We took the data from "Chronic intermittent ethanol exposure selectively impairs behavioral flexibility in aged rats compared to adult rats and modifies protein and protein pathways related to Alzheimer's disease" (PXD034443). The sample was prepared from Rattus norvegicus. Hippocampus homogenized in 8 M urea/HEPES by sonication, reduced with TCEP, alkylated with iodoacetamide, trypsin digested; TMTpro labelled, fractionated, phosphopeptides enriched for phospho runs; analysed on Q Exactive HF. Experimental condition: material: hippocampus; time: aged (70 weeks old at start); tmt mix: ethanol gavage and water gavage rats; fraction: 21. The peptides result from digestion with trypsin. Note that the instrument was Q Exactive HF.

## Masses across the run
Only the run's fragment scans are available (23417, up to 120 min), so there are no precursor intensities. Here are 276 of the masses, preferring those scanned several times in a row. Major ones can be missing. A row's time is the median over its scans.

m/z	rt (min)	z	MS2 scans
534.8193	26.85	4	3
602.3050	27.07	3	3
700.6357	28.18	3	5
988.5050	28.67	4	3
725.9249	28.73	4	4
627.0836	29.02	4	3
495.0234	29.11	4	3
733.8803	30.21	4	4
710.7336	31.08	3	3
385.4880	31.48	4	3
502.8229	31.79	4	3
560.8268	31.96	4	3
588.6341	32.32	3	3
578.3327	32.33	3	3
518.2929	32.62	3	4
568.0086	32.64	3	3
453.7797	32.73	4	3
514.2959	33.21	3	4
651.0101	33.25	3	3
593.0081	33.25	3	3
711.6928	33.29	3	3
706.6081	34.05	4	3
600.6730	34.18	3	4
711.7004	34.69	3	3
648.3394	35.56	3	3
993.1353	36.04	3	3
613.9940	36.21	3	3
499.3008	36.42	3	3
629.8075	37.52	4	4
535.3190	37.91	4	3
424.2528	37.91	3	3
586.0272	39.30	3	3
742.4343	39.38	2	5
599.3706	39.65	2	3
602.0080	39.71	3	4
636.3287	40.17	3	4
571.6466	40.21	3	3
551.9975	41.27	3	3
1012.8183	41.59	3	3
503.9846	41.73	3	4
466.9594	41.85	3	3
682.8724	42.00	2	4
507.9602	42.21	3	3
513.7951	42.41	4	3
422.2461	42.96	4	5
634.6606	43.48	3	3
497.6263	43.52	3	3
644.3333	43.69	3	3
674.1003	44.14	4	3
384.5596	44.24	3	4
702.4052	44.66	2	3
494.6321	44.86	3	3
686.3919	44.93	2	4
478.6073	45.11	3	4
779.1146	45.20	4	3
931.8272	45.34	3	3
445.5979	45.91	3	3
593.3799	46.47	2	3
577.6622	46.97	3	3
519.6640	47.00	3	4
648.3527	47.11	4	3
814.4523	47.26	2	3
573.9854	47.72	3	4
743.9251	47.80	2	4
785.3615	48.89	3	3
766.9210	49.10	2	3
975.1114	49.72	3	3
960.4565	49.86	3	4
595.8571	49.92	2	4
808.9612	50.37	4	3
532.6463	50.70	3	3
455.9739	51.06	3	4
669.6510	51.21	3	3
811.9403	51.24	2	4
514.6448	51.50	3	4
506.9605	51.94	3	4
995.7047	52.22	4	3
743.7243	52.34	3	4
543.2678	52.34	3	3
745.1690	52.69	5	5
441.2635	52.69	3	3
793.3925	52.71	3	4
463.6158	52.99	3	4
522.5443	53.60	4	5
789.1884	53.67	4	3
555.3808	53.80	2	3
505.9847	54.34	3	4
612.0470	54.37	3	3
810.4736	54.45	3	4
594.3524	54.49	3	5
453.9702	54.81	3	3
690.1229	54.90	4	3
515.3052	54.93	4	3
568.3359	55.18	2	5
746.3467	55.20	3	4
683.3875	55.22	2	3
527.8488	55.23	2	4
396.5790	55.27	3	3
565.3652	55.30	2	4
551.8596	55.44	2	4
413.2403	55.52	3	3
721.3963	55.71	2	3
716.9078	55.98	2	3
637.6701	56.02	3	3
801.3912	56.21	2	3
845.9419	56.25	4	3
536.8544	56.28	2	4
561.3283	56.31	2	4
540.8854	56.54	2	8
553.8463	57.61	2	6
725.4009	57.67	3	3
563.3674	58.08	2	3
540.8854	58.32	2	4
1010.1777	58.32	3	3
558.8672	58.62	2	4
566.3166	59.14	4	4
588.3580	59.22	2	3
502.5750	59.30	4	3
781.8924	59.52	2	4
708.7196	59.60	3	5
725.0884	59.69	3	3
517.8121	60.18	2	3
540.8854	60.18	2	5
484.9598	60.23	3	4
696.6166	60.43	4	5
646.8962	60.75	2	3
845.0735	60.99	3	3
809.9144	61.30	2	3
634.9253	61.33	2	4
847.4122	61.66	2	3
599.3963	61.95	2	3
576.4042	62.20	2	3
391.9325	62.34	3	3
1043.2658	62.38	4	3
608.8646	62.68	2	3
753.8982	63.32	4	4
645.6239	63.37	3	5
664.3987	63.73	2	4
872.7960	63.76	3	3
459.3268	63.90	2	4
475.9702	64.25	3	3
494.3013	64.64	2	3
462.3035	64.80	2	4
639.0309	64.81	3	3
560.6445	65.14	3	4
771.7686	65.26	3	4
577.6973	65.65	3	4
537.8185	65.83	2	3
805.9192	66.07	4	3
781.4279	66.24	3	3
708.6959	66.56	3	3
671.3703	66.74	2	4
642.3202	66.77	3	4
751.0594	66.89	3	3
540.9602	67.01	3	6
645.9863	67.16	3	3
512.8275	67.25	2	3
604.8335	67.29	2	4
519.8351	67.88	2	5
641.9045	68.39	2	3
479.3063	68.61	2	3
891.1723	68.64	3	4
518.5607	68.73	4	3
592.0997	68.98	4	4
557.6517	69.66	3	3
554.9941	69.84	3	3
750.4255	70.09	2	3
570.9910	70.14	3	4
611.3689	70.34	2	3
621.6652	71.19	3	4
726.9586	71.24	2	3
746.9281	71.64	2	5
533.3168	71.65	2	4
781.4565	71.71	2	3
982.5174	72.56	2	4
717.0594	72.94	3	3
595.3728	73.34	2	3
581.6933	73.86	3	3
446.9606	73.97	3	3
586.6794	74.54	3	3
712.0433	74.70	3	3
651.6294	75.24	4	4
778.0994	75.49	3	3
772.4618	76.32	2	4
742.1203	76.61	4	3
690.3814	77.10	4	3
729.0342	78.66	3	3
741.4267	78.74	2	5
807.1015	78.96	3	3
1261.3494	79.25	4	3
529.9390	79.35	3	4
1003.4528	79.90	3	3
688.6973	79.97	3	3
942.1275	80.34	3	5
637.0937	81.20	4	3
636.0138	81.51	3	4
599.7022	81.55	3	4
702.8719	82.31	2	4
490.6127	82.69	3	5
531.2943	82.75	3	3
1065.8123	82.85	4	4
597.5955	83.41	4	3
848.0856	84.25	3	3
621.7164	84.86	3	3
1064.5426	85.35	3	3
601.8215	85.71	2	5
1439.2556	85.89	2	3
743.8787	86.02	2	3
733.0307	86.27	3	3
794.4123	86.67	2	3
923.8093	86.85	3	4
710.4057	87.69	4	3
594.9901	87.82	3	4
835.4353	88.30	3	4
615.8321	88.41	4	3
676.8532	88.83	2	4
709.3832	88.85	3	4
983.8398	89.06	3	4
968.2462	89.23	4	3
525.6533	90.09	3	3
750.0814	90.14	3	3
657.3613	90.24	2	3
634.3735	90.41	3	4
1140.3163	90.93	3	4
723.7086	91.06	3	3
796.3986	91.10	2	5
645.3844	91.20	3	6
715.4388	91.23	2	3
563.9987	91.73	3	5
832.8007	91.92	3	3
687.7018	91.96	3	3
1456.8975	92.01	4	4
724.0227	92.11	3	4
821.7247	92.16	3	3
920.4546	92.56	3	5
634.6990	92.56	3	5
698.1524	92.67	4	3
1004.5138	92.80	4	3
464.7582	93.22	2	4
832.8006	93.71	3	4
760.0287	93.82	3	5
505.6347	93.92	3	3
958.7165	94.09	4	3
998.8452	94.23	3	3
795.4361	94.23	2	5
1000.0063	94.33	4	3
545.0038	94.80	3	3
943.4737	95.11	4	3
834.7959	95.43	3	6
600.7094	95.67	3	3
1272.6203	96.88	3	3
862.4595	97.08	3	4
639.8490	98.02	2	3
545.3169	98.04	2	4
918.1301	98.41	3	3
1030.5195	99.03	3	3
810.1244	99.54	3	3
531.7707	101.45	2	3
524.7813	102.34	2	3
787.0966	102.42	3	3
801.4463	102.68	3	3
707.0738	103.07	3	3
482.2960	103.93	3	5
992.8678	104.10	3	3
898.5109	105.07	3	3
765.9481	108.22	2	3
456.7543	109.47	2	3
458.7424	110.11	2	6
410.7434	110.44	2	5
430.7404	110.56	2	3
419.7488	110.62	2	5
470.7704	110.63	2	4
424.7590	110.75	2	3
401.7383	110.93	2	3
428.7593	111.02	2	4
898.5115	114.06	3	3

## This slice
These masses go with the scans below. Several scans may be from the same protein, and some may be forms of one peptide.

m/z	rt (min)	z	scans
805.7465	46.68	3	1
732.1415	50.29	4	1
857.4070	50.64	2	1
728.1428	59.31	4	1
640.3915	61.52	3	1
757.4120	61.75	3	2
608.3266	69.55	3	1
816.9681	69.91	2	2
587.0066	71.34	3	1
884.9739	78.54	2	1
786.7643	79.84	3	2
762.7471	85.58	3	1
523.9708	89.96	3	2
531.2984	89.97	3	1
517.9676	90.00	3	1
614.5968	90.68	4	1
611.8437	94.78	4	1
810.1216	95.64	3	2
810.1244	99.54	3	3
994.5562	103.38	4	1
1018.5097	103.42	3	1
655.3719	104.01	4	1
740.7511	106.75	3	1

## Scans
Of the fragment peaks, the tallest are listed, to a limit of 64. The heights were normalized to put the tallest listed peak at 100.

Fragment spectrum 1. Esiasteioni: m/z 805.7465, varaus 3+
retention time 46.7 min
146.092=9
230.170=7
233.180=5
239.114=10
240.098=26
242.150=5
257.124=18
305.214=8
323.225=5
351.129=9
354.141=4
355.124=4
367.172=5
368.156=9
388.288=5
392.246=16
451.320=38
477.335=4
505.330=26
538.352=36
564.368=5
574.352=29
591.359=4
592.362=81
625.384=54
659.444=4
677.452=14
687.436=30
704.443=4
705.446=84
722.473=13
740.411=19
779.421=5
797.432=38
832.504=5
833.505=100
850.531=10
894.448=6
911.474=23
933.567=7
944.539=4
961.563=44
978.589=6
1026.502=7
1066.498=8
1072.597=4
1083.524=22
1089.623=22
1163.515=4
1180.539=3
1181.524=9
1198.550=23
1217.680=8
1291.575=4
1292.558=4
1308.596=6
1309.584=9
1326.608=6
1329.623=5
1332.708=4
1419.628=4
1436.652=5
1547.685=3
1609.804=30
Fragment ions: 242.150: int LQ; 257.124: int QQ; 305.214: whole tag; 392.246: b1; 451.320: y1; 477.335: a2; 505.330: b2; 538.352: y2; 564.368: a3; 574.352: b3-H2O; 592.362: b3; 625.384: y3; 677.452: a4; 687.436: b4-H2O; 705.446: b4; 740.411: y4; 779.421: y5-H2O; 797.432: y5; 833.505: b5; 894.448: y6-NH3; 911.474: y6; 933.567: a6; 944.539: b6-NH3; 961.563: b6; 1026.502: y7; 1066.498: y8-NH3; 1072.597: b7-NH3; 1083.524: y8; 1089.623: b7; 1180.539: y9-H2O; 1181.524: y9-NH3; 1198.550: y9; 1217.680: b8; 1308.596: y10-H2O; 1309.584: y10-NH3; 1326.608: y10; 1332.708: b9; 1436.652: y11-H2O
Putative IDs: {"(+304.21)-SLSLQQQQDGDNGDSSK(+304.21)": 0.99}
Protein: Ubiquitin carboxyl-terminal hydrolase 47 (Usp47, A0A8I6A571)

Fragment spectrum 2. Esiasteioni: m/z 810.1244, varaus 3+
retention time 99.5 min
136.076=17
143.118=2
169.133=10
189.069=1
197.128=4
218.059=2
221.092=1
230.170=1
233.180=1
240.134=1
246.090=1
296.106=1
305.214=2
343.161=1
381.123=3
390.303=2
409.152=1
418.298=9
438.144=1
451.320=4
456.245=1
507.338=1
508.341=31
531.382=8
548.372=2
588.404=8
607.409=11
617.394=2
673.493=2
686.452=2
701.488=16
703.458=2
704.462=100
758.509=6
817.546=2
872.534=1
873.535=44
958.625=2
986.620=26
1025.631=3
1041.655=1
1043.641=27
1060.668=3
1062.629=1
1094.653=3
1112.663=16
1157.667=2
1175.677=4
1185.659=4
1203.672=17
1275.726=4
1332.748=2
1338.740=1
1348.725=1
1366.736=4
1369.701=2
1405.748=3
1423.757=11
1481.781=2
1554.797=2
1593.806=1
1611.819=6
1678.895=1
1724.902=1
Fragment ions: 136.076: imm Y; 169.133: int PV-CO; 189.069: int GM; 197.128: int PV; 218.059: int GC(+57.02); 221.092: int YG; 246.090: int GMG; 305.214: whole tag; 343.161: int GLGD; 381.123: int GC(+57.02)Y; 390.303: a1; 409.152: int YGMG; 418.298: b1; 438.144: int GC(+57.02)YG; 451.320: y1; 508.341: y2; 531.382: b2; 588.404: b3; 607.409: y3; 673.493: a4; 686.452: y4-H2O; 701.488: b4; 704.462: y4; 758.509: b5; 817.546: y5; 873.535: b6; 958.625: a7; 986.620: b7; 1025.631: b8-H2O; 1043.641: b8; 1062.629: y8; 1175.677: a9; 1185.659: b9-H2O; 1203.672: b9; 1338.740: a10; 1348.725: b10-H2O; 1366.736: b10; 1405.748: b11-H2O; 1423.757: b11; 1554.797: b12; 1593.806: b13-H2O; 1611.819: b13; 1724.902: b14
Putative IDs: {"(+304.21)-ILGLGDLGC(+57.02)YGMGIPVGK(+304.21)": 0.99}
Protein: Malic enzyme (Me3, A0A0G2K4C6)

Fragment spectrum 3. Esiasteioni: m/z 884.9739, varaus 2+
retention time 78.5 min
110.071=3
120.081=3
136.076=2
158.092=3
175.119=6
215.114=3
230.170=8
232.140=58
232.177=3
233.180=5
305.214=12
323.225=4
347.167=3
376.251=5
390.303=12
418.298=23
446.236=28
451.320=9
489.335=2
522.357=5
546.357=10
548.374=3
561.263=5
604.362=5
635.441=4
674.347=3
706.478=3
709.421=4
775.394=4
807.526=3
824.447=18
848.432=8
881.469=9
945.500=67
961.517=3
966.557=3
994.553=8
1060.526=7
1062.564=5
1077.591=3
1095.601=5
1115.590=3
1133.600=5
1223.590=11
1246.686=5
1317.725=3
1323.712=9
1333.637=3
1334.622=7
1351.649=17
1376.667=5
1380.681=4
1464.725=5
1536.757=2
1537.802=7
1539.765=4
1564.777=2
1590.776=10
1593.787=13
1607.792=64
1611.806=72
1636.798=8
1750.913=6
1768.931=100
Fragment ions: 136.076: imm Y; 158.092: y1-NH3; 175.119: y1; 215.114: y2-NH3; 232.140: y2; 305.214: whole tag; 347.167: y3; 390.303: a1; 418.298: b1; 446.236: y4; 546.357: b2; 561.263: y5; 674.347: y6; 709.421: b3; 775.394: y7; 824.447: b4; 881.469: b5; 945.500: y9; 966.557: a6; 994.553: b6; 1060.526: y10; 1077.591: b7-H2O; 1095.601: b7; 1223.590: y11; 1323.712: b9; 1333.637: y12-H2O; 1334.622: y12-NH3; 1351.649: y12; 1537.802: b11; 1768.931: p
Putative IDs: {"(+304.21)-IQYN(+0.98)GLTLDVDGR": 0.99}
Protein: Receptor-type tyrosine-protein phosphatase S (Ptprs, Q64605)

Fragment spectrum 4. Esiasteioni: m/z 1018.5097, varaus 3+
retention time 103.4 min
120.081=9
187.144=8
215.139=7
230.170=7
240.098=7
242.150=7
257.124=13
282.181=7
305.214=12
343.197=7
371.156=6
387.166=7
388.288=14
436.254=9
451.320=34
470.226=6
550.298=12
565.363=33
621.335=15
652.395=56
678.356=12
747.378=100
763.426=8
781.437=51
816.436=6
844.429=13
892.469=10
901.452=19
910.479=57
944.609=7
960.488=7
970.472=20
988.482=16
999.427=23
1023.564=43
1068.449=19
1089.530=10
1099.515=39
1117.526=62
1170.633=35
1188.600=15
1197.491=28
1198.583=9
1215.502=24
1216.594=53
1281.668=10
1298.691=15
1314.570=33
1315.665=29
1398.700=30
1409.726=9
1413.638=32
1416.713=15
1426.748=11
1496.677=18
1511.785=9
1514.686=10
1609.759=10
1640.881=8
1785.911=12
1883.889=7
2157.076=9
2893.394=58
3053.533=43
Fragment ions: 120.081: imm F; 187.144: int TL-CO; 215.139: int TL; 242.150: int LQ; 257.124: int QQ; 305.214: whole tag; 343.197: int TLQ; 371.156: int PGSE; 436.254: b1; 451.320: y1; 470.226: int PGSEV; 550.298: b2; 565.363: y2; 621.335: b3; 652.395: y3; 678.356: b4; 747.378: b5-H3PO4; 763.426: y4-H2O; 781.437: y4; 844.429: b6-H3PO4; 892.469: y5-H2O; 901.452: b7-H3PO4; 910.479: y5; 988.482: b8-H3PO4; 999.427: b7; 1023.564: y6; 1068.449: b8-H2O; 1117.526: b9-H3PO4; 1170.633: y7; 1197.491: b9-H2O; 1215.502: b9; 1216.594: b10-H3PO4; 1281.668: y8-NH3; 1298.691: y8; 1314.570: b10; 1315.665: b11-H3PO4; 1409.726: y9-NH3; 1413.638: b11; 1416.713: b12-H3PO4; 1426.748: y9; 1496.677: b12-H2O; 1514.686: b12; 1609.759: b13-H2O; 1640.881: y11; 1785.911: b15-H3PO4; 1883.889: b15
Putative IDs: {"(+304.21)-MNAGS(+79.97)PGSEVVTLQQFLEESNK(+304.21)": 0.98}
Protein: Coiled coil domain containing 88A (Ccdc88a, A0ABK0LW68)

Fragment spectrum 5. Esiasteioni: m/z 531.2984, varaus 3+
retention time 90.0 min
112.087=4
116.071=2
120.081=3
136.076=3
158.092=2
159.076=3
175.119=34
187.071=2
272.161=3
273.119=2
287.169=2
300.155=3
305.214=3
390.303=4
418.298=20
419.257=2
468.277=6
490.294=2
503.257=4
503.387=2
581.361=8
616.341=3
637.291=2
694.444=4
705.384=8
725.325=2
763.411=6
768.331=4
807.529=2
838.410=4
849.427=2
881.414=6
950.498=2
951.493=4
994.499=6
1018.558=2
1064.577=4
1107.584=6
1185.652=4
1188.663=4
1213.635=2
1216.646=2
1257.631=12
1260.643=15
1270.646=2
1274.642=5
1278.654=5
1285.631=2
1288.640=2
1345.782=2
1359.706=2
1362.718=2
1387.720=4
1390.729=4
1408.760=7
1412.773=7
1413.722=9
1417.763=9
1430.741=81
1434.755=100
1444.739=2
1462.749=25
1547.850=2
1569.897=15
Fragment ions: 112.087: imm R-NH3; 136.076: imm Y; 158.092: y1-NH3; 175.119: y1; 305.214: whole tag; 468.277: b1; 581.361: b2; 637.291: y5-NH3; 694.444: b3; 768.331: y6-NH3; 807.529: b4; 881.414: y7-NH3; 994.499: y8-NH3; 1107.584: y9-NH3; 1417.763: b9
Putative IDs: {"(+304.21)-YIILMTLQDR + a sodium ion in place of a proton (+21.982 Da) (site open)": 0.90}
Protein: Malic enzyme (Me3, A0A0G2K4C6)

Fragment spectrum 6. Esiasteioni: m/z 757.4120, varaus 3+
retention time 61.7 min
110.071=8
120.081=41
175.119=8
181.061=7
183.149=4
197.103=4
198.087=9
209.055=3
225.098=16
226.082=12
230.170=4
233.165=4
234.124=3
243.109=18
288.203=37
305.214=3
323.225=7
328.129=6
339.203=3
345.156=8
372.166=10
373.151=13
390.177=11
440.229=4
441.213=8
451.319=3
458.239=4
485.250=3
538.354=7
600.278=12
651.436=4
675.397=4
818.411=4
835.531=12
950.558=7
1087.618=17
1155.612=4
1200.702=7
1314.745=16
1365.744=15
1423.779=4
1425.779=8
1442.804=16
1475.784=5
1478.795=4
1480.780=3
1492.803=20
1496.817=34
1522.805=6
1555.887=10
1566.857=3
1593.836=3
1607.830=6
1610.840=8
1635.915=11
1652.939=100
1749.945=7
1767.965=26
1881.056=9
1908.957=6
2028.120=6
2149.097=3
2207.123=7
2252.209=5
Fragment ions: 110.071: imm H; 120.081: imm F; 175.119: y1; 225.098: b2-H2O; 226.082: b2-NH3; 243.109: b2; 288.203: y2; 305.214: whole tag; 339.203: int PLQ; 372.166: b3-H2O; 373.151: b3-NH3; 390.177: b3; 485.250: b4-H2O; 600.278: b5-H2O; 835.531: y4; 950.558: y5; 1087.618: y6; 1200.702: y7; 1314.745: y8; 1425.779: y9-NH3; 1442.804: y9; 1555.887: y10; 1635.915: y11-NH3; 1652.939: y11; 1749.945: y12-H2O; 1767.965: y12; 1881.056: y13; 2028.120: y14
Putative IDs: {"QNFIDPLQNLHDK(+304.21)DLR": 0.99}
Protein: Endophilin-A1 (Sh3gl2, O35179)

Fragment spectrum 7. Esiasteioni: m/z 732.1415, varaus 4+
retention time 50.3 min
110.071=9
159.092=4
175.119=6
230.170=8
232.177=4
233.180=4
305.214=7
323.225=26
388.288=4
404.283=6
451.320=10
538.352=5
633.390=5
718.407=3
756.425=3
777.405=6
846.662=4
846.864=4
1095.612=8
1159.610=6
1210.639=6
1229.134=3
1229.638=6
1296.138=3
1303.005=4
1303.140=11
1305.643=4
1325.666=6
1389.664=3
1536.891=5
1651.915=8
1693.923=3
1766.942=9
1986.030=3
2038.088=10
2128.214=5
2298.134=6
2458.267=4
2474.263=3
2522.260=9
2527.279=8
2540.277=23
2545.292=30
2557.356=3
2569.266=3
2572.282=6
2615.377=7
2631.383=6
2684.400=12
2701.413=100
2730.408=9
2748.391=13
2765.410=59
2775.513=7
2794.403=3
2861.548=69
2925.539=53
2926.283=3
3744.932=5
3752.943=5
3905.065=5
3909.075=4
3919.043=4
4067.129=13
Fragment ions: 305.214: whole tag; 404.283: b1; 451.320: y1; 718.407: b5; 1095.612: y6-CH4SO; 1159.610: y6; 1210.639: y7-CH4SO; 1325.666: y8-CH4SO; 1389.664: y8; 1536.891: b10; 1651.915: b11; 1766.942: b12; 2458.267: y17-CH4SO; 2522.260: y17; 2925.539: p
Putative IDs: {"(+304.21)-VGGAEGTK(+304.21)LDDDFREM(+15.99)EK(+304.21)": 0.50, "(+304.21)-VGGAEGTK(+304.21)LDDDFK(+304.21)EM(+15.99)ER": 0.20}
Protein: Endophilin-A2 (Sh3gl1, O35964), if the peptide is right

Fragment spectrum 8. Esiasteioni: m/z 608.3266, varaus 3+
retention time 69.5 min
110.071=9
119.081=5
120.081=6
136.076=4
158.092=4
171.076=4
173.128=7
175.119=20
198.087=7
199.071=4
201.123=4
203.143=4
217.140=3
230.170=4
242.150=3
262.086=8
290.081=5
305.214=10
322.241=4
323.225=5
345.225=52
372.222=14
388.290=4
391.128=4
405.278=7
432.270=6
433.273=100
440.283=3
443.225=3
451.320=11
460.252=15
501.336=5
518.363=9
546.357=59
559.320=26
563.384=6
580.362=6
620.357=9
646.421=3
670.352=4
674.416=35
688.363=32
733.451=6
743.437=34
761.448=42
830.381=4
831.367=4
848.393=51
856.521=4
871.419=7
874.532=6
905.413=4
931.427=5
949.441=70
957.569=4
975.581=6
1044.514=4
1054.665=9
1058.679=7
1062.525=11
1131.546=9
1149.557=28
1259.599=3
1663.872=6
Fragment ions: 158.092: y1-NH3; 173.128: int SL-CO; 175.119: y1; 201.123: int SL; 242.150: int IQ; 262.086: int TC(+57.02); 290.081: int C(+57.02)E; 305.214: whole tag; 345.225: y3; 391.128: int TC(+57.02)E; 405.278: a1; 433.273: b1; 443.225: y4-NH3; 460.252: y4; 518.363: a2; 546.357: b2; 559.320: y5; 646.421: a3; 670.352: y6-H2O; 674.416: b3; 688.363: y6; 733.451: a4; 743.437: b4-H2O; 761.448: b4; 830.381: y7-H2O; 831.367: y7-NH3; 848.393: y7; 856.521: b5-H2O; 874.532: b5; 931.427: y8-H2O; 949.441: y8; 957.569: b6-H2O; 975.581: b6; 1044.514: y9-H2O; 1062.525: y9; 1131.546: y10-H2O; 1149.557: y10; 1259.599: y11-H2O
Putative IDs: {"(+304.21)-QIQSLTC(+57.02)EVDGLR": 0.99}
Protein: Peripherin (Prph, P21807)

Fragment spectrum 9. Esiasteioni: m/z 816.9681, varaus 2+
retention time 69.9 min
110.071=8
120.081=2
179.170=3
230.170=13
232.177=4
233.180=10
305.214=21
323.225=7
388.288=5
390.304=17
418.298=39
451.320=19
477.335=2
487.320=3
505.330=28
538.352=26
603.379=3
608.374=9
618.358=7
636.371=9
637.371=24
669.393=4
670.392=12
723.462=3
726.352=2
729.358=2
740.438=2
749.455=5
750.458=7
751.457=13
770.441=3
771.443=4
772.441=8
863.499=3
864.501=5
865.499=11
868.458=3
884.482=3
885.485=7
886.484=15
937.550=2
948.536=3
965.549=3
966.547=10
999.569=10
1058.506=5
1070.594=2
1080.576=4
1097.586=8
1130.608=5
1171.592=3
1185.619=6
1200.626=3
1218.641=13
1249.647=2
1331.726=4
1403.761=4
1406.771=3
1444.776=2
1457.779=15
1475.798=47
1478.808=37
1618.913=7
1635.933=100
Fragment ions: 305.214: whole tag; 390.304: a1; 418.298: b1; 451.320: y1; 477.335: a2; 487.320: b2-H2O; 505.330: b2; 538.352: y2; 608.374: a3; 618.358: b3-H2O; 636.371: b3; 669.393: y3; 749.455: b4; 770.441: y4; 863.499: b5; 884.482: y5
Putative IDs: {"(+304.21)-LSMINTMSK(+304.21)": 0.99}
Protein: Endophilin-A1 (Sh3gl2, O35179)

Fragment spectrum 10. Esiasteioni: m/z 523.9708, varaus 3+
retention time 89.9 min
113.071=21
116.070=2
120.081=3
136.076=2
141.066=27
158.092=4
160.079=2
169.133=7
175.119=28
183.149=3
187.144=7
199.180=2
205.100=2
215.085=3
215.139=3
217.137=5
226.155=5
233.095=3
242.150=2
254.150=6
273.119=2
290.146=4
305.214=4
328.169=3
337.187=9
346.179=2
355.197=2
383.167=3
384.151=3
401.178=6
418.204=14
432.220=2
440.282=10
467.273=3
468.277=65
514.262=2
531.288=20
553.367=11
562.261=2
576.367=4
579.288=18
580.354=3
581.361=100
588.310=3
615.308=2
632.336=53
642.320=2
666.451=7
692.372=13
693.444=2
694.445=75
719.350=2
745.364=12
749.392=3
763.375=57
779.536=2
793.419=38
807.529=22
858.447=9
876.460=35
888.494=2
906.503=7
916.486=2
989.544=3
Relative to scan 5, the neutral mass is about 21.98 Da lighter. Shared peaks include scan 5's b1, b2, b3, b4 and y1.
Fragment ions: 136.076: imm Y; 158.092: y1-NH3; 175.119: y1; 187.144: int TL-CO; 205.100: int MT-CO; 215.085: int MT-H2O; 215.139: int TL; 233.095: int MT; 242.150: int LQ; 273.119: y2-NH3; 290.146: y2; 305.214: whole tag; 328.169: int LMT-H2O; 346.179: int LMT; 401.178: y3-NH3; 418.204: y3; 440.282: a1; 468.277: b1; 514.262: y4-NH3; 531.288: y4; 553.367: a2; 581.361: b2; 615.308: y5-NH3; 632.336: y5; 666.451: a3; 694.445: b3; 745.364: y6-H2O; 763.375: y6; 779.536: a4; 807.529: b4; 858.447: y7-H2O; 876.460: y7; 989.544: y8
Putative IDs: {"(+304.21)-YIILMTLQDR": 0.99}
Protein: Malic enzyme (Me3, A0A0G2K4C6)

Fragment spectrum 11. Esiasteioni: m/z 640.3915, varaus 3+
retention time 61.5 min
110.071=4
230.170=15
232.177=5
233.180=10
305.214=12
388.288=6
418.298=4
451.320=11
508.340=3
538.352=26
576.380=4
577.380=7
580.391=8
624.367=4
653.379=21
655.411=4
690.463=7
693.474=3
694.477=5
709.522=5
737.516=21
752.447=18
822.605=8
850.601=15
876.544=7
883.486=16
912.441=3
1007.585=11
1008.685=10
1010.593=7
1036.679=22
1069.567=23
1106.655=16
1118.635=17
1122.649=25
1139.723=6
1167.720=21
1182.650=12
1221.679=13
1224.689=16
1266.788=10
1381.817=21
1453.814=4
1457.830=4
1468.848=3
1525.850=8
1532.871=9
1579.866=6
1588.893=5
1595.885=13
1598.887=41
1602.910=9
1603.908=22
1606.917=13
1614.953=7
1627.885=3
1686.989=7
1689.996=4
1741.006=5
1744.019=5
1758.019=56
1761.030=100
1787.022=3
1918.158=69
Fragment ions: 305.214: whole tag; 451.320: y1; 538.352: y2; 653.379: y3; 709.522: a1; 737.516: b1; 752.447: y4; 822.605: a2; 850.601: b2; 883.486: y5; 1008.685: a3; 1036.679: b3; 1069.567: y6; 1139.723: a4; 1167.720: b4; 1182.650: y7; 1266.788: b5; 1381.817: b6; 1468.848: b7
Putative IDs: {"(+304.21)-K(+304.21)IWMVDSK(+304.21)": 0.99}
Protein: Malic enzyme (Me3, A0A0G2K4C6)

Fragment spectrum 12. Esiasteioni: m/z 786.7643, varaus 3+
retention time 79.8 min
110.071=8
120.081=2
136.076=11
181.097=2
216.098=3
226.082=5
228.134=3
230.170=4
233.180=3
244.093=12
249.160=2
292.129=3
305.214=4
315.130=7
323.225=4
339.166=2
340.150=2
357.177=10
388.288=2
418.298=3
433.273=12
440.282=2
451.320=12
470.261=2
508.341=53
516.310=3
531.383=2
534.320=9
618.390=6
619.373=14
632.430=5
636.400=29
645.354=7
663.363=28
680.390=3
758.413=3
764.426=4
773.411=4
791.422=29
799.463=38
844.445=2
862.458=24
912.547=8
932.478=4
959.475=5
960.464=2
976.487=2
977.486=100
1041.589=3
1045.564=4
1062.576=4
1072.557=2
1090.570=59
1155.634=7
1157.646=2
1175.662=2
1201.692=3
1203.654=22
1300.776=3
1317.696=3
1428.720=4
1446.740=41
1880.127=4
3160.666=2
Fragment ions: 136.076: imm Y; 216.098: int NE-CO; 226.082: int NE-H2O; 228.134: int IN; 244.093: int NE; 292.129: int YQ; 305.214: whole tag; 315.130: int QAD; 339.166: int INE-H2O; 357.177: int INE; 433.273: b1; 451.320: y1; 470.261: int LINE; 508.341: y2; 516.310: b2-H2O; 534.320: b2; 618.390: y3-H2O; 619.373: y3-NH3; 636.400: y3; 645.354: b3-H2O; 663.363: b3; 773.411: b4-H2O; 791.422: b4; 799.463: y4; 844.445: b5-H2O; 862.458: b5; 912.547: y5; 959.475: b6-H2O; 960.464: b6-NH3; 977.486: b6; 1041.589: y6; 1062.576: a7; 1072.557: b7-H2O; 1090.570: b7; 1155.634: y7; 1175.662: a8; 1203.654: b8; 1317.696: b9; 1428.720: b10-H2O; 1446.740: b10
Putative IDs: {"(+304.21)-QTEQADLINELYQGK(+304.21)": 0.99}
Protein: Ubiquitin carboxyl-terminal hydrolase 47 (Usp47, A0A8I6A571)

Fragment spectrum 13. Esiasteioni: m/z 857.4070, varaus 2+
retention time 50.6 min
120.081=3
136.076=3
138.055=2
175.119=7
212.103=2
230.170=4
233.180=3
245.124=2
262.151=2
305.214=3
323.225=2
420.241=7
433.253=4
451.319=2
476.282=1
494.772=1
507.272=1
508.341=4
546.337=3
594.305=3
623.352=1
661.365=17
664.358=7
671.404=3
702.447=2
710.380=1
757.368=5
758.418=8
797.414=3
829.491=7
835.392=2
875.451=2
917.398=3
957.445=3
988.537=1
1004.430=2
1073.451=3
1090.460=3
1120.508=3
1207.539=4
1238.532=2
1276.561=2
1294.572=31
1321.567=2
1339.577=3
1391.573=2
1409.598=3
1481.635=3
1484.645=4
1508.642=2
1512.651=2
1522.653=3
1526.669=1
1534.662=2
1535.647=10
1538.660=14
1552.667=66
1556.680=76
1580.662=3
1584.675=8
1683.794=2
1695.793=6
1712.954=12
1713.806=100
Fragment ions: 120.081: imm F; 136.076: imm Y; 175.119: y1; 245.124: y2-NH3; 262.151: y2; 305.214: whole tag; 420.241: b1; 476.282: y4; 507.272: b2; 594.305: b3; 623.352: y5; 710.380: y6; 757.368: b4; 797.414: y7; 917.398: b5; 957.445: y8; 1004.430: b6; 1073.451: b7-H2O; 1120.508: y9; 1207.539: y10; 1238.532: b8; 1276.561: y11-H2O; 1294.572: y11; 1321.567: b9-H2O; 1339.577: b9; 1713.806: p
Putative IDs: {"(+304.21)-DSSYC(+57.02)SSFTISR": 0.99}
Protein: Alpha-1-macroglobulin (A1m, Q63041)

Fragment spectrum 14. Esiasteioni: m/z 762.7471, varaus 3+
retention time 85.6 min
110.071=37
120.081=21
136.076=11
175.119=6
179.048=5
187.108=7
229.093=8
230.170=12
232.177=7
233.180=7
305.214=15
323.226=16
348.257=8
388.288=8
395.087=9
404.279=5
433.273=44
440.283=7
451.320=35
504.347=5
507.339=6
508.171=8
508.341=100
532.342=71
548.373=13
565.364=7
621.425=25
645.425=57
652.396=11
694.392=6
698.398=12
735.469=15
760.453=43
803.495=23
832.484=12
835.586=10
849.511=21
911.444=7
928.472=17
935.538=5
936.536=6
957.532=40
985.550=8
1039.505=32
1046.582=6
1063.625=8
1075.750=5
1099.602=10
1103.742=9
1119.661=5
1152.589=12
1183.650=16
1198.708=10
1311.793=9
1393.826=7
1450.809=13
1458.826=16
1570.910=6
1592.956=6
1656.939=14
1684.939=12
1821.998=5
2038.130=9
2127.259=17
Fragment ions: 229.093: int NN; 305.214: whole tag; 395.087: int DC(+47.98)Q; 433.273: b1; 451.320: y1; 504.347: a2; 508.171: int IDC(+47.98)Q; 508.341: y2; 532.342: b2; 621.425: y3; 645.425: b3; 735.469: y4; 760.453: b4; 832.484: y5-NH3; 849.511: y5; 911.444: b5; 1039.505: b6; 1046.582: y7-NH3; 1152.589: b7
Putative IDs: {"(+304.21)-QVIDC(+47.98)QLADVNNLGK(+304.21)": 0.90}
Protein: Cytosol aminopeptidase (Lap3, Q68FS4)

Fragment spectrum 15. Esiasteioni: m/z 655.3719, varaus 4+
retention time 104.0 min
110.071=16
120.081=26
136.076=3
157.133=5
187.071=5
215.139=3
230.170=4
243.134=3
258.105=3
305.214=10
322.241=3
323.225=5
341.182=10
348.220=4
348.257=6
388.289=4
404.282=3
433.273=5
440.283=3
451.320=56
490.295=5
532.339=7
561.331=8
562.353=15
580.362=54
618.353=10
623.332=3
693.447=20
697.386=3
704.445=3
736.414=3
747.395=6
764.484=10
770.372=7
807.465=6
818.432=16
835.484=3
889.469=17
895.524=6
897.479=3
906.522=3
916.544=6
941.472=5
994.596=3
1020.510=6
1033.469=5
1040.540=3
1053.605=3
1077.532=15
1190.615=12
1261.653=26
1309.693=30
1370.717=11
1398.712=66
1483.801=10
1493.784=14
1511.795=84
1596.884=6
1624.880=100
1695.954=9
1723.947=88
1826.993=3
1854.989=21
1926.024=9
Fragment ions: 110.071: imm H; 187.071: int GE; 215.139: int LE-CO; 243.134: int LE; 305.214: whole tag; 433.273: b1; 451.320: y1; 490.295: b2; 561.331: b3; 562.353: y2-H2O; 580.362: y2; 618.353: b4; 693.447: y3; 747.395: b5; 764.484: y4; 818.432: b6; 889.469: b7; 895.524: y5; 994.596: y6; 1020.510: b8; 1077.532: b9; 1190.615: b10; 1261.653: b11; 1370.717: a12; 1398.712: b12; 1483.801: a13; 1493.784: b13-H2O; 1511.795: b13; 1596.884: a14; 1624.880: b14; 1695.954: a15; 1723.947: b15; 1826.993: a16; 1854.989: b16; 1926.024: b17
Putative IDs: {"(+304.21)-QGAGEAAMGIAHLLVMALEK(+304.21)": 0.99}
Protein: Malic enzyme (Me3, A0A0G2K4C6)

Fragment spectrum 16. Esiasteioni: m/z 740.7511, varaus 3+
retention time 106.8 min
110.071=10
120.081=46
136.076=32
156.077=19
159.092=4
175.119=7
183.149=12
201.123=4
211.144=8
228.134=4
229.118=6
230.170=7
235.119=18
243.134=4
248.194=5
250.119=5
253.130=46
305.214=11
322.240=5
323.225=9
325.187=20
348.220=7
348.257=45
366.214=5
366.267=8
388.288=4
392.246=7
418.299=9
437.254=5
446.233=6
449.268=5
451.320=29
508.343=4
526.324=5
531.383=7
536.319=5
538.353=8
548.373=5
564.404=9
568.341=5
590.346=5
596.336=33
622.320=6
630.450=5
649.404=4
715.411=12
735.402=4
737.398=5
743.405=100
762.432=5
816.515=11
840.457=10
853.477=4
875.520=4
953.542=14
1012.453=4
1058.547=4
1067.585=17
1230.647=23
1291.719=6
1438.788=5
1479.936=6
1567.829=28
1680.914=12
Fragment ions: 110.071: imm H; 120.081: imm F; 136.076: imm Y; 156.077: y1; 183.149: int PI-CO; 201.123: int VE-CO; 211.144: int PI; 228.134: int IN; 229.118: int VE; 235.119: y2-H2O; 243.134: int EI; 253.130: y2; 305.214: whole tag; 325.187: int PIN; 366.214: y3; 392.246: b1; 437.254: y4; 449.268: b2; 536.319: y5; 568.341: a3; 596.336: b3; 649.404: y6; 715.411: a4; 743.405: b4; 840.457: b5; 953.542: b6; 1067.585: b7; 1230.647: b8
Putative IDs: {"(+304.21)-SGFFPINYVEILVALPH": 0.99}
Protein: Endophilin-A1 (Sh3gl2, O35179)

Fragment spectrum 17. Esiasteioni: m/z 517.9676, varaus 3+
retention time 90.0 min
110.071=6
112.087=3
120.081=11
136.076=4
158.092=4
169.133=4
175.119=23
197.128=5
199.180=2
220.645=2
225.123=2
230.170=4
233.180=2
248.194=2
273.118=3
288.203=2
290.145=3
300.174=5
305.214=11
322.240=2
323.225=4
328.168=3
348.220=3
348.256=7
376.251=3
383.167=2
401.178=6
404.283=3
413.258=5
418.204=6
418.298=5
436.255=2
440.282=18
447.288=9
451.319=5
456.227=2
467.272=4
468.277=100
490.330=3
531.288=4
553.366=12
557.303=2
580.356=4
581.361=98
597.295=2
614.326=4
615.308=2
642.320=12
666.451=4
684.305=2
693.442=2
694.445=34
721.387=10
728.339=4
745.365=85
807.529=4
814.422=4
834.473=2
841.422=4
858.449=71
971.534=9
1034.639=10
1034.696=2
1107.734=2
Against scan 10, the neutral mass is about 18.01 Da lighter. The peaks in common include that scan's b1, b2, b3, b4, y1, y2, y3 and y4. Moved by the same mass: that scan's y5 to 614.326, y6 to 745.365, y7 to 858.449, y8 to 971.534.
Fragment ions: 112.087: imm R-NH3; 136.076: imm Y; 158.092: y1-NH3; 169.133: int T(-18.01)L-CO; 175.119: y1; 197.128: int T(-18.01)L; 273.118: y2-NH3; 290.145: y2; 305.214: whole tag; 328.168: int LMT(-18.01); 401.178: y3-NH3; 418.204: y3; 440.282: a1; 456.227: int MT(-18.01)LQ; 468.277: b1; 531.288: y4; 553.366: a2; 581.361: b2; 597.295: y5-NH3; 614.326: y5; 666.451: a3; 694.445: b3; 728.339: y6-NH3; 745.365: y6; 807.529: b4; 841.422: y7-NH3; 858.449: y7; 971.534: y8
Putative IDs: {"(+304.21)-YIILMT(-18.01)LQDR": 0.90}
Protein: Malic enzyme (Me3, A0A0G2K4C6)

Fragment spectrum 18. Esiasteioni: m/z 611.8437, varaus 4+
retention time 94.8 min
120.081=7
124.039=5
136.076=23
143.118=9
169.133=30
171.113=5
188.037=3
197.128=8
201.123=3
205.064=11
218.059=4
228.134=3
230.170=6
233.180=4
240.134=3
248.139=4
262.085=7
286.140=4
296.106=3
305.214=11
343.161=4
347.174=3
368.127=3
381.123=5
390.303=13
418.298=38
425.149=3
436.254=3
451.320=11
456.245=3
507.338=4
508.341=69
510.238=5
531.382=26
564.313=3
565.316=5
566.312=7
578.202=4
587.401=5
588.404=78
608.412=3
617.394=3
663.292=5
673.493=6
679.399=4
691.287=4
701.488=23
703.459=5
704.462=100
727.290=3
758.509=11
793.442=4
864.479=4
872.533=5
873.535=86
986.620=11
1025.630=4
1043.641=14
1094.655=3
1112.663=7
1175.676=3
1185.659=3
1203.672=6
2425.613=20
Against scan 2, the neutral mass is about 15.99 Da heavier. Shared peaks include that scan's b5, b6, b7, b8, b9, y1, y2 and y4.
Fragment ions: 136.076: imm Y; 143.118: int LG-CO; 169.133: int PV-CO; 171.113: int LG; 197.128: int PV; 205.064: int GM(+15.99); 218.059: int GC(+57.02); 228.134: int GLG; 262.085: int GM(+15.99)G; 286.140: int LGD; 305.214: whole tag; 343.161: int GLGD; 368.127: int YGM(+15.99); 381.123: int GC(+57.02)Y; 390.303: a1; 418.298: b1; 425.149: int YGM(+15.99)G; 451.320: y1; 508.341: y2; 531.382: b2; 588.404: b3; 673.493: a4; 701.488: b4; 704.462: y4; 758.509: b5; 873.535: b6; 986.620: b7; 1025.630: b8-H2O; 1043.641: b8; 1175.676: a9; 1185.659: b9-H2O; 1203.672: b9
Putative IDs: {"(+304.21)-ILGLGDLGC(+57.02)YGM(+15.99)GIPVGK(+304.21)": 0.99}
Protein: Malic enzyme (Me3, A0A0G2K4C6)

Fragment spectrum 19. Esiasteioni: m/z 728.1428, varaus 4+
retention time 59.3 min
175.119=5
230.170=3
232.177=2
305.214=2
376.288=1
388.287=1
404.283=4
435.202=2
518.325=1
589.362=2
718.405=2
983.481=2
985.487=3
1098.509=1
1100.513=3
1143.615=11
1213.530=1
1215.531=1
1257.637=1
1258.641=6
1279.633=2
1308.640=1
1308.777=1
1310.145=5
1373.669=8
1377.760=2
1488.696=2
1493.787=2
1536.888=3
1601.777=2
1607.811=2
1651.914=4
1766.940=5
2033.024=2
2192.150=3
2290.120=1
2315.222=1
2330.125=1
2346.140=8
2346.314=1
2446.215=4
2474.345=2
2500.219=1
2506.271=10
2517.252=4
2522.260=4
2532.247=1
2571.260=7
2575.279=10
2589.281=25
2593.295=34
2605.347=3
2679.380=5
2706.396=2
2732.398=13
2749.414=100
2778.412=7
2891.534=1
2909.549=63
Fragment ions: 175.119: y1; 305.214: whole tag; 376.288: a1; 404.283: b1; 435.202: y3; 518.325: b3; 589.362: b4; 718.405: b5; 1143.615: y6; 1258.641: y7; 1308.777: b8; 1373.669: y8; 1488.696: y9; 1536.888: b10; 1601.777: y10; 1651.914: b11; 1766.940: b12; 2192.150: y13; 2346.314: b14; 2506.271: y17; 2909.549: p
Putative IDs: {"(+304.21)-VGGAEGTK(+304.21)LDDDFK(+304.21)EMER": 0.99}
Protein: Endophilin-A1 (Sh3gl2, O35179)

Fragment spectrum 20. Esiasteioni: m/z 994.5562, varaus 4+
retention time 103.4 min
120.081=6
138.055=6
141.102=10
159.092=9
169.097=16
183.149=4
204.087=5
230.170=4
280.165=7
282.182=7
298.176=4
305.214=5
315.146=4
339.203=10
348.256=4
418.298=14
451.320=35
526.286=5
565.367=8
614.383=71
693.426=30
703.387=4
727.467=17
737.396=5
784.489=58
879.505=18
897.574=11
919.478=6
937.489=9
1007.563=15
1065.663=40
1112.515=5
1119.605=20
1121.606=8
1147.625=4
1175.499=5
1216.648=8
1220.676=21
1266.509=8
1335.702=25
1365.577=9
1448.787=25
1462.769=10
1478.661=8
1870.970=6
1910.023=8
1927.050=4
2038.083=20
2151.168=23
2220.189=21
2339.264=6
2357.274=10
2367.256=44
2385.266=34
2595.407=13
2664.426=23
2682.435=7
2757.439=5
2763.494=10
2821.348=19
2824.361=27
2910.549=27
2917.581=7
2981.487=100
Fragment ions: 120.081: imm F; 141.102: int PA-CO; 159.092: imm W; 169.097: int PA; 280.165: int PLS-H2O; 282.182: int PAL; 298.176: int PLS; 305.214: whole tag; 315.146: int QW; 339.203: int PALG; 418.298: b1; 451.320: y1; 526.286: int PLSVE; 565.367: b2; 614.383: y2; 693.426: b3; 727.467: y3; 784.489: y4; 879.505: b4; 897.574: y5; 1007.563: b5; 1065.663: y7; 1119.605: b17++; 1121.606: b6; 1220.676: b7; 1335.702: b8; 1448.787: b9; 1910.023: b14; 2038.083: b15; 2151.168: b16; 2220.189: b17-H2O; 2357.274: a18; 2367.256: b18-H2O; 2385.266: b18; 2595.407: b20; 2664.426: b21-H2O; 2682.435: b21; 2763.494: b22-H2O; 2910.549: b23
Putative IDs: {"(+304.21)-IFQWQNVDLPGGLHQLSFPLSVEPALGIYK(+304.21)": 0.99}
Protein: Alpha-1-macroglobulin (A1m, Q63041)

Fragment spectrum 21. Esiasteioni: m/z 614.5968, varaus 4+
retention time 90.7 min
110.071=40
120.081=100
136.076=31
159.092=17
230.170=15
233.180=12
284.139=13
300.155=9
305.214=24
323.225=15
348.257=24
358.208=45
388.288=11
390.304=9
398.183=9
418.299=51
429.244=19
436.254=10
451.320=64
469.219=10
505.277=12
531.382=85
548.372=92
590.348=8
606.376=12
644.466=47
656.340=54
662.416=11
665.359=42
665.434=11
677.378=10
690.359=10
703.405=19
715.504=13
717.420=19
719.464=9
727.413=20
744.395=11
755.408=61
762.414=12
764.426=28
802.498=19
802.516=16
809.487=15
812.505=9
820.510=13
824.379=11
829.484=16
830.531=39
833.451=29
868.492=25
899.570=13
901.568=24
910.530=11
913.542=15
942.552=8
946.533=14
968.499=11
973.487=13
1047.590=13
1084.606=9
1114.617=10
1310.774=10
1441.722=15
Fragment ions: 110.071: imm H; 120.081: imm F; 136.076: imm Y; 300.155: int LAD; 305.214: whole tag; 390.304: a1; 418.299: b1; 451.320: y1; 531.382: b2; 548.372: y2; 644.466: b3; 662.416: y3; 715.504: b4; 764.426: b11-H2O++; 809.487: y4; 830.531: b5; 901.568: b6; 910.530: y5; 1047.590: y6; 1441.722: y9
Putative IDs: {"(+304.21)-LILADALC(+57.02)YAHTFNPK(+304.21)": 0.99}
Protein: Cytosol aminopeptidase (Lap3, Q68FS4)
Likely interfering peptide: (+304.21)-SLC(+57.02)PALVVILGNPIHDK(+304.21)/4 at m/z 614.37, with 665.359: b3; 703.405: y3; 762.414: b4; 833.451: b5; 913.542: y5; 946.533: b6; 1084.606: y7; 1310.774: y9

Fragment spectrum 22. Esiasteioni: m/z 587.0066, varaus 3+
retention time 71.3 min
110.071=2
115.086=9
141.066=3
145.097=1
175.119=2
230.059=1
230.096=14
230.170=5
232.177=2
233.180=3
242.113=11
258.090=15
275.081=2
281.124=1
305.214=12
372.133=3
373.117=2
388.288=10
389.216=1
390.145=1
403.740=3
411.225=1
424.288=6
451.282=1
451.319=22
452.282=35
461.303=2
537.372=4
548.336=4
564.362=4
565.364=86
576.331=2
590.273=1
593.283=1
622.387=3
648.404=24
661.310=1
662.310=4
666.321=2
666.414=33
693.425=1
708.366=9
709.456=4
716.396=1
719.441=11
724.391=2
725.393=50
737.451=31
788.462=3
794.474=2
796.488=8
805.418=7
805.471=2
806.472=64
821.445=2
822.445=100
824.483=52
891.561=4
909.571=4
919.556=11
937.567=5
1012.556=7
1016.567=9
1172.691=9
Fragment ions: 230.096: int PC(+57.02)-CO; 258.090: int PC(+57.02); 275.081: int C(+57.02)N; 305.214: whole tag; 372.133: int PC(+57.02)N; 424.288: a1; 451.319: y1; 452.282: b1; 537.372: a2; 548.336: y2-NH3; 565.364: b2; 648.404: b3-H2O; 666.414: b3; 708.366: y3-NH3; 709.456: a4; 719.441: b4-H2O; 725.393: y3; 737.451: b4; 796.488: a5; 805.418: y4-NH3; 806.472: b5-H2O; 822.445: y4; 824.483: b5; 909.571: a6; 919.556: b6-H2O; 937.567: b6
Putative IDs: {"(+304.21)-FITASLPC(+57.02)NK(+304.21)": 0.99}
Protein: Receptor-type tyrosine-protein phosphatase S (Ptprs, Q64605)

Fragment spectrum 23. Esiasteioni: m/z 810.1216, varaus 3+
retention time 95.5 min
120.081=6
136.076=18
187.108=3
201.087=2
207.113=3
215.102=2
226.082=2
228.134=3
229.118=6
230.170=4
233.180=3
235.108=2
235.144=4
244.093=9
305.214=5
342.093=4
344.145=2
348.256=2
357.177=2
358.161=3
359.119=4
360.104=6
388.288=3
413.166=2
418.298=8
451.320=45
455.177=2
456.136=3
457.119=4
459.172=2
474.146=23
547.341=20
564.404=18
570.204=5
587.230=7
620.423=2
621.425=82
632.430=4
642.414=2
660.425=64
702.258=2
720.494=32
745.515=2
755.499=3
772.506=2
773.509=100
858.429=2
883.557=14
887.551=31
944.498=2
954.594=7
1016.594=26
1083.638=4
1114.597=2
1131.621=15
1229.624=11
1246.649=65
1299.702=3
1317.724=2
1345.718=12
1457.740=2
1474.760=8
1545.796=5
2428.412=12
Fragment ions: 136.076: imm Y; 187.108: int DV-CO; 201.087: int EA; 207.113: int AY-CO; 215.102: int DV; 226.082: int NE-H2O; 228.134: int IN; 229.118: int VE; 235.108: int AY; 244.093: int NE; 305.214: whole tag; 342.093: int EDD-H2O; 344.145: int DVE; 357.177: int INE; 359.119: int NED; 360.104: int EDD; 418.298: b1; 451.320: y1; 459.172: int EDDV; 474.146: int NEDD; 547.341: b2; 564.404: y2; 621.425: y3; 632.430: a3; 642.414: b3-H2O; 660.425: b3; 720.494: y4; 745.515: a4; 755.499: b4-H2O; 773.509: b4; 883.557: y5; 887.551: b5; 954.594: y6; 1016.594: b6; 1083.638: y7; 1114.597: b7-NH3; 1131.621: b7; 1229.624: b8-NH3; 1246.649: b8; 1317.724: a9; 1345.718: b9; 1457.740: b10-NH3; 1474.760: b10; 1545.796: b11
Putative IDs: {"(+304.21)-LEIINEDDVEAYVGLK(+304.21)": 0.99}
Protein: Isoform T1 of BDNF/NT-3 growth factors receptor (Ntrk2, Q63604-2) (or a close relative)

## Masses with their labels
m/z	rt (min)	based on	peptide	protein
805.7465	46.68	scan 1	(+304.21)-SLSLQQQQDGDNGDSSK(+304.21)	Usp47
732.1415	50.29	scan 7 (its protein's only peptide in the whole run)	(+304.21)-VGGAEGTK(+304.21)LDDDFREM(+15.99)EK(+304.21) (uncertain)	Sh3gl1, if the peptide is right (rests on one peptide)
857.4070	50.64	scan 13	(+304.21)-DSSYC(+57.02)SSFTISR	A1m
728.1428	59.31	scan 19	(+304.21)-VGGAEGTK(+304.21)LDDDFK(+304.21)EMER	Sh3gl2
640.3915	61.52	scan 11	(+304.21)-K(+304.21)IWMVDSK(+304.21)	Me3
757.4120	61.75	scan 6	QNFIDPLQNLHDK(+304.21)DLR	Sh3gl2
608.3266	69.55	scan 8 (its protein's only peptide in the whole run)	(+304.21)-QIQSLTC(+57.02)EVDGLR	Prph (rests on one peptide)
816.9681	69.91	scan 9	(+304.21)-LSMINTMSK(+304.21)	Sh3gl2
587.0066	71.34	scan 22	(+304.21)-FITASLPC(+57.02)NK(+304.21)	Ptprs
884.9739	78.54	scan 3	(+304.21)-IQYN(+0.98)GLTLDVDGR	Ptprs
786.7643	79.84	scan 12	(+304.21)-QTEQADLINELYQGK(+304.21)	Usp47
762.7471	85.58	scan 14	(+304.21)-QVIDC(+47.98)QLADVNNLGK(+304.21)	Lap3
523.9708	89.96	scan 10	(+304.21)-YIILMTLQDR	Me3
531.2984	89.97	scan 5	(+304.21)-YIILMTLQDR + a sodium ion in place of a proton (+21.982 Da) (site open)	Me3
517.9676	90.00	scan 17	(+304.21)-YIILMT(-18.01)LQDR	Me3
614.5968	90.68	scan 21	(+304.21)-LILADALC(+57.02)YAHTFNPK(+304.21)	Lap3
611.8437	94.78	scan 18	(+304.21)-ILGLGDLGC(+57.02)YGM(+15.99)GIPVGK(+304.21)	Me3
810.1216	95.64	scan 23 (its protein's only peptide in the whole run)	(+304.21)-LEIINEDDVEAYVGLK(+304.21)	Ntrk2 (or a close relative) (rests on one peptide)
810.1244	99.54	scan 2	(+304.21)-ILGLGDLGC(+57.02)YGMGIPVGK(+304.21)	Me3
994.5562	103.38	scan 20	(+304.21)-IFQWQNVDLPGGLHQLSFPLSVEPALGIYK(+304.21)	A1m
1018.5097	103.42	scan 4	(+304.21)-MNAGS(+79.97)PGSEVVTLQQFLEESNK(+304.21)	Ccdc88a
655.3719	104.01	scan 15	(+304.21)-QGAGEAAMGIAHLLVMALEK(+304.21)	Me3
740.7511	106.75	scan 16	(+304.21)-SGFFPINYVEILVALPH	Sh3gl2

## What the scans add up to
- Scans 1 and 12: 2 peptides of Ubiquitin carboxyl-terminal hydrolase 47 (Usp47, A0A8I6A571). These scans cover residues 290-304 and 902-918 of its 1395 residues.
- Scans 2, 5, 10, 11, 15, 17 and 18: 4 peptides of Malic enzyme (Me3, A0A0G2K4C6). These scans cover residues 107-116, 245-262, 389-408 and 419-426 of its 658 residues.
- Scans 3 and 22: 2 peptides of Receptor-type tyrosine-protein phosphatase S (Ptprs, Q64605). These scans cover residues 1043-1055 and 1656-1665 of its 1907 residues.
- Scans 6, 9, 16 and 19: 4 peptides of Endophilin-A1 (Sh3gl2, O35179). These scans cover residues 21-38, 68-76, 137-152 and 336-352 of its 352 residues.
- Scans 13 and 20: 2 peptides of Alpha-1-macroglobulin (A1m, Q63041). These scans cover residues 82-93 and 173-202 of its 1500 residues.
- Scans 14 and 21: 2 peptides of Cytosol aminopeptidase (Lap3, Q68FS4). These scans cover residues 369-384 and 441-455 of its 519 residues.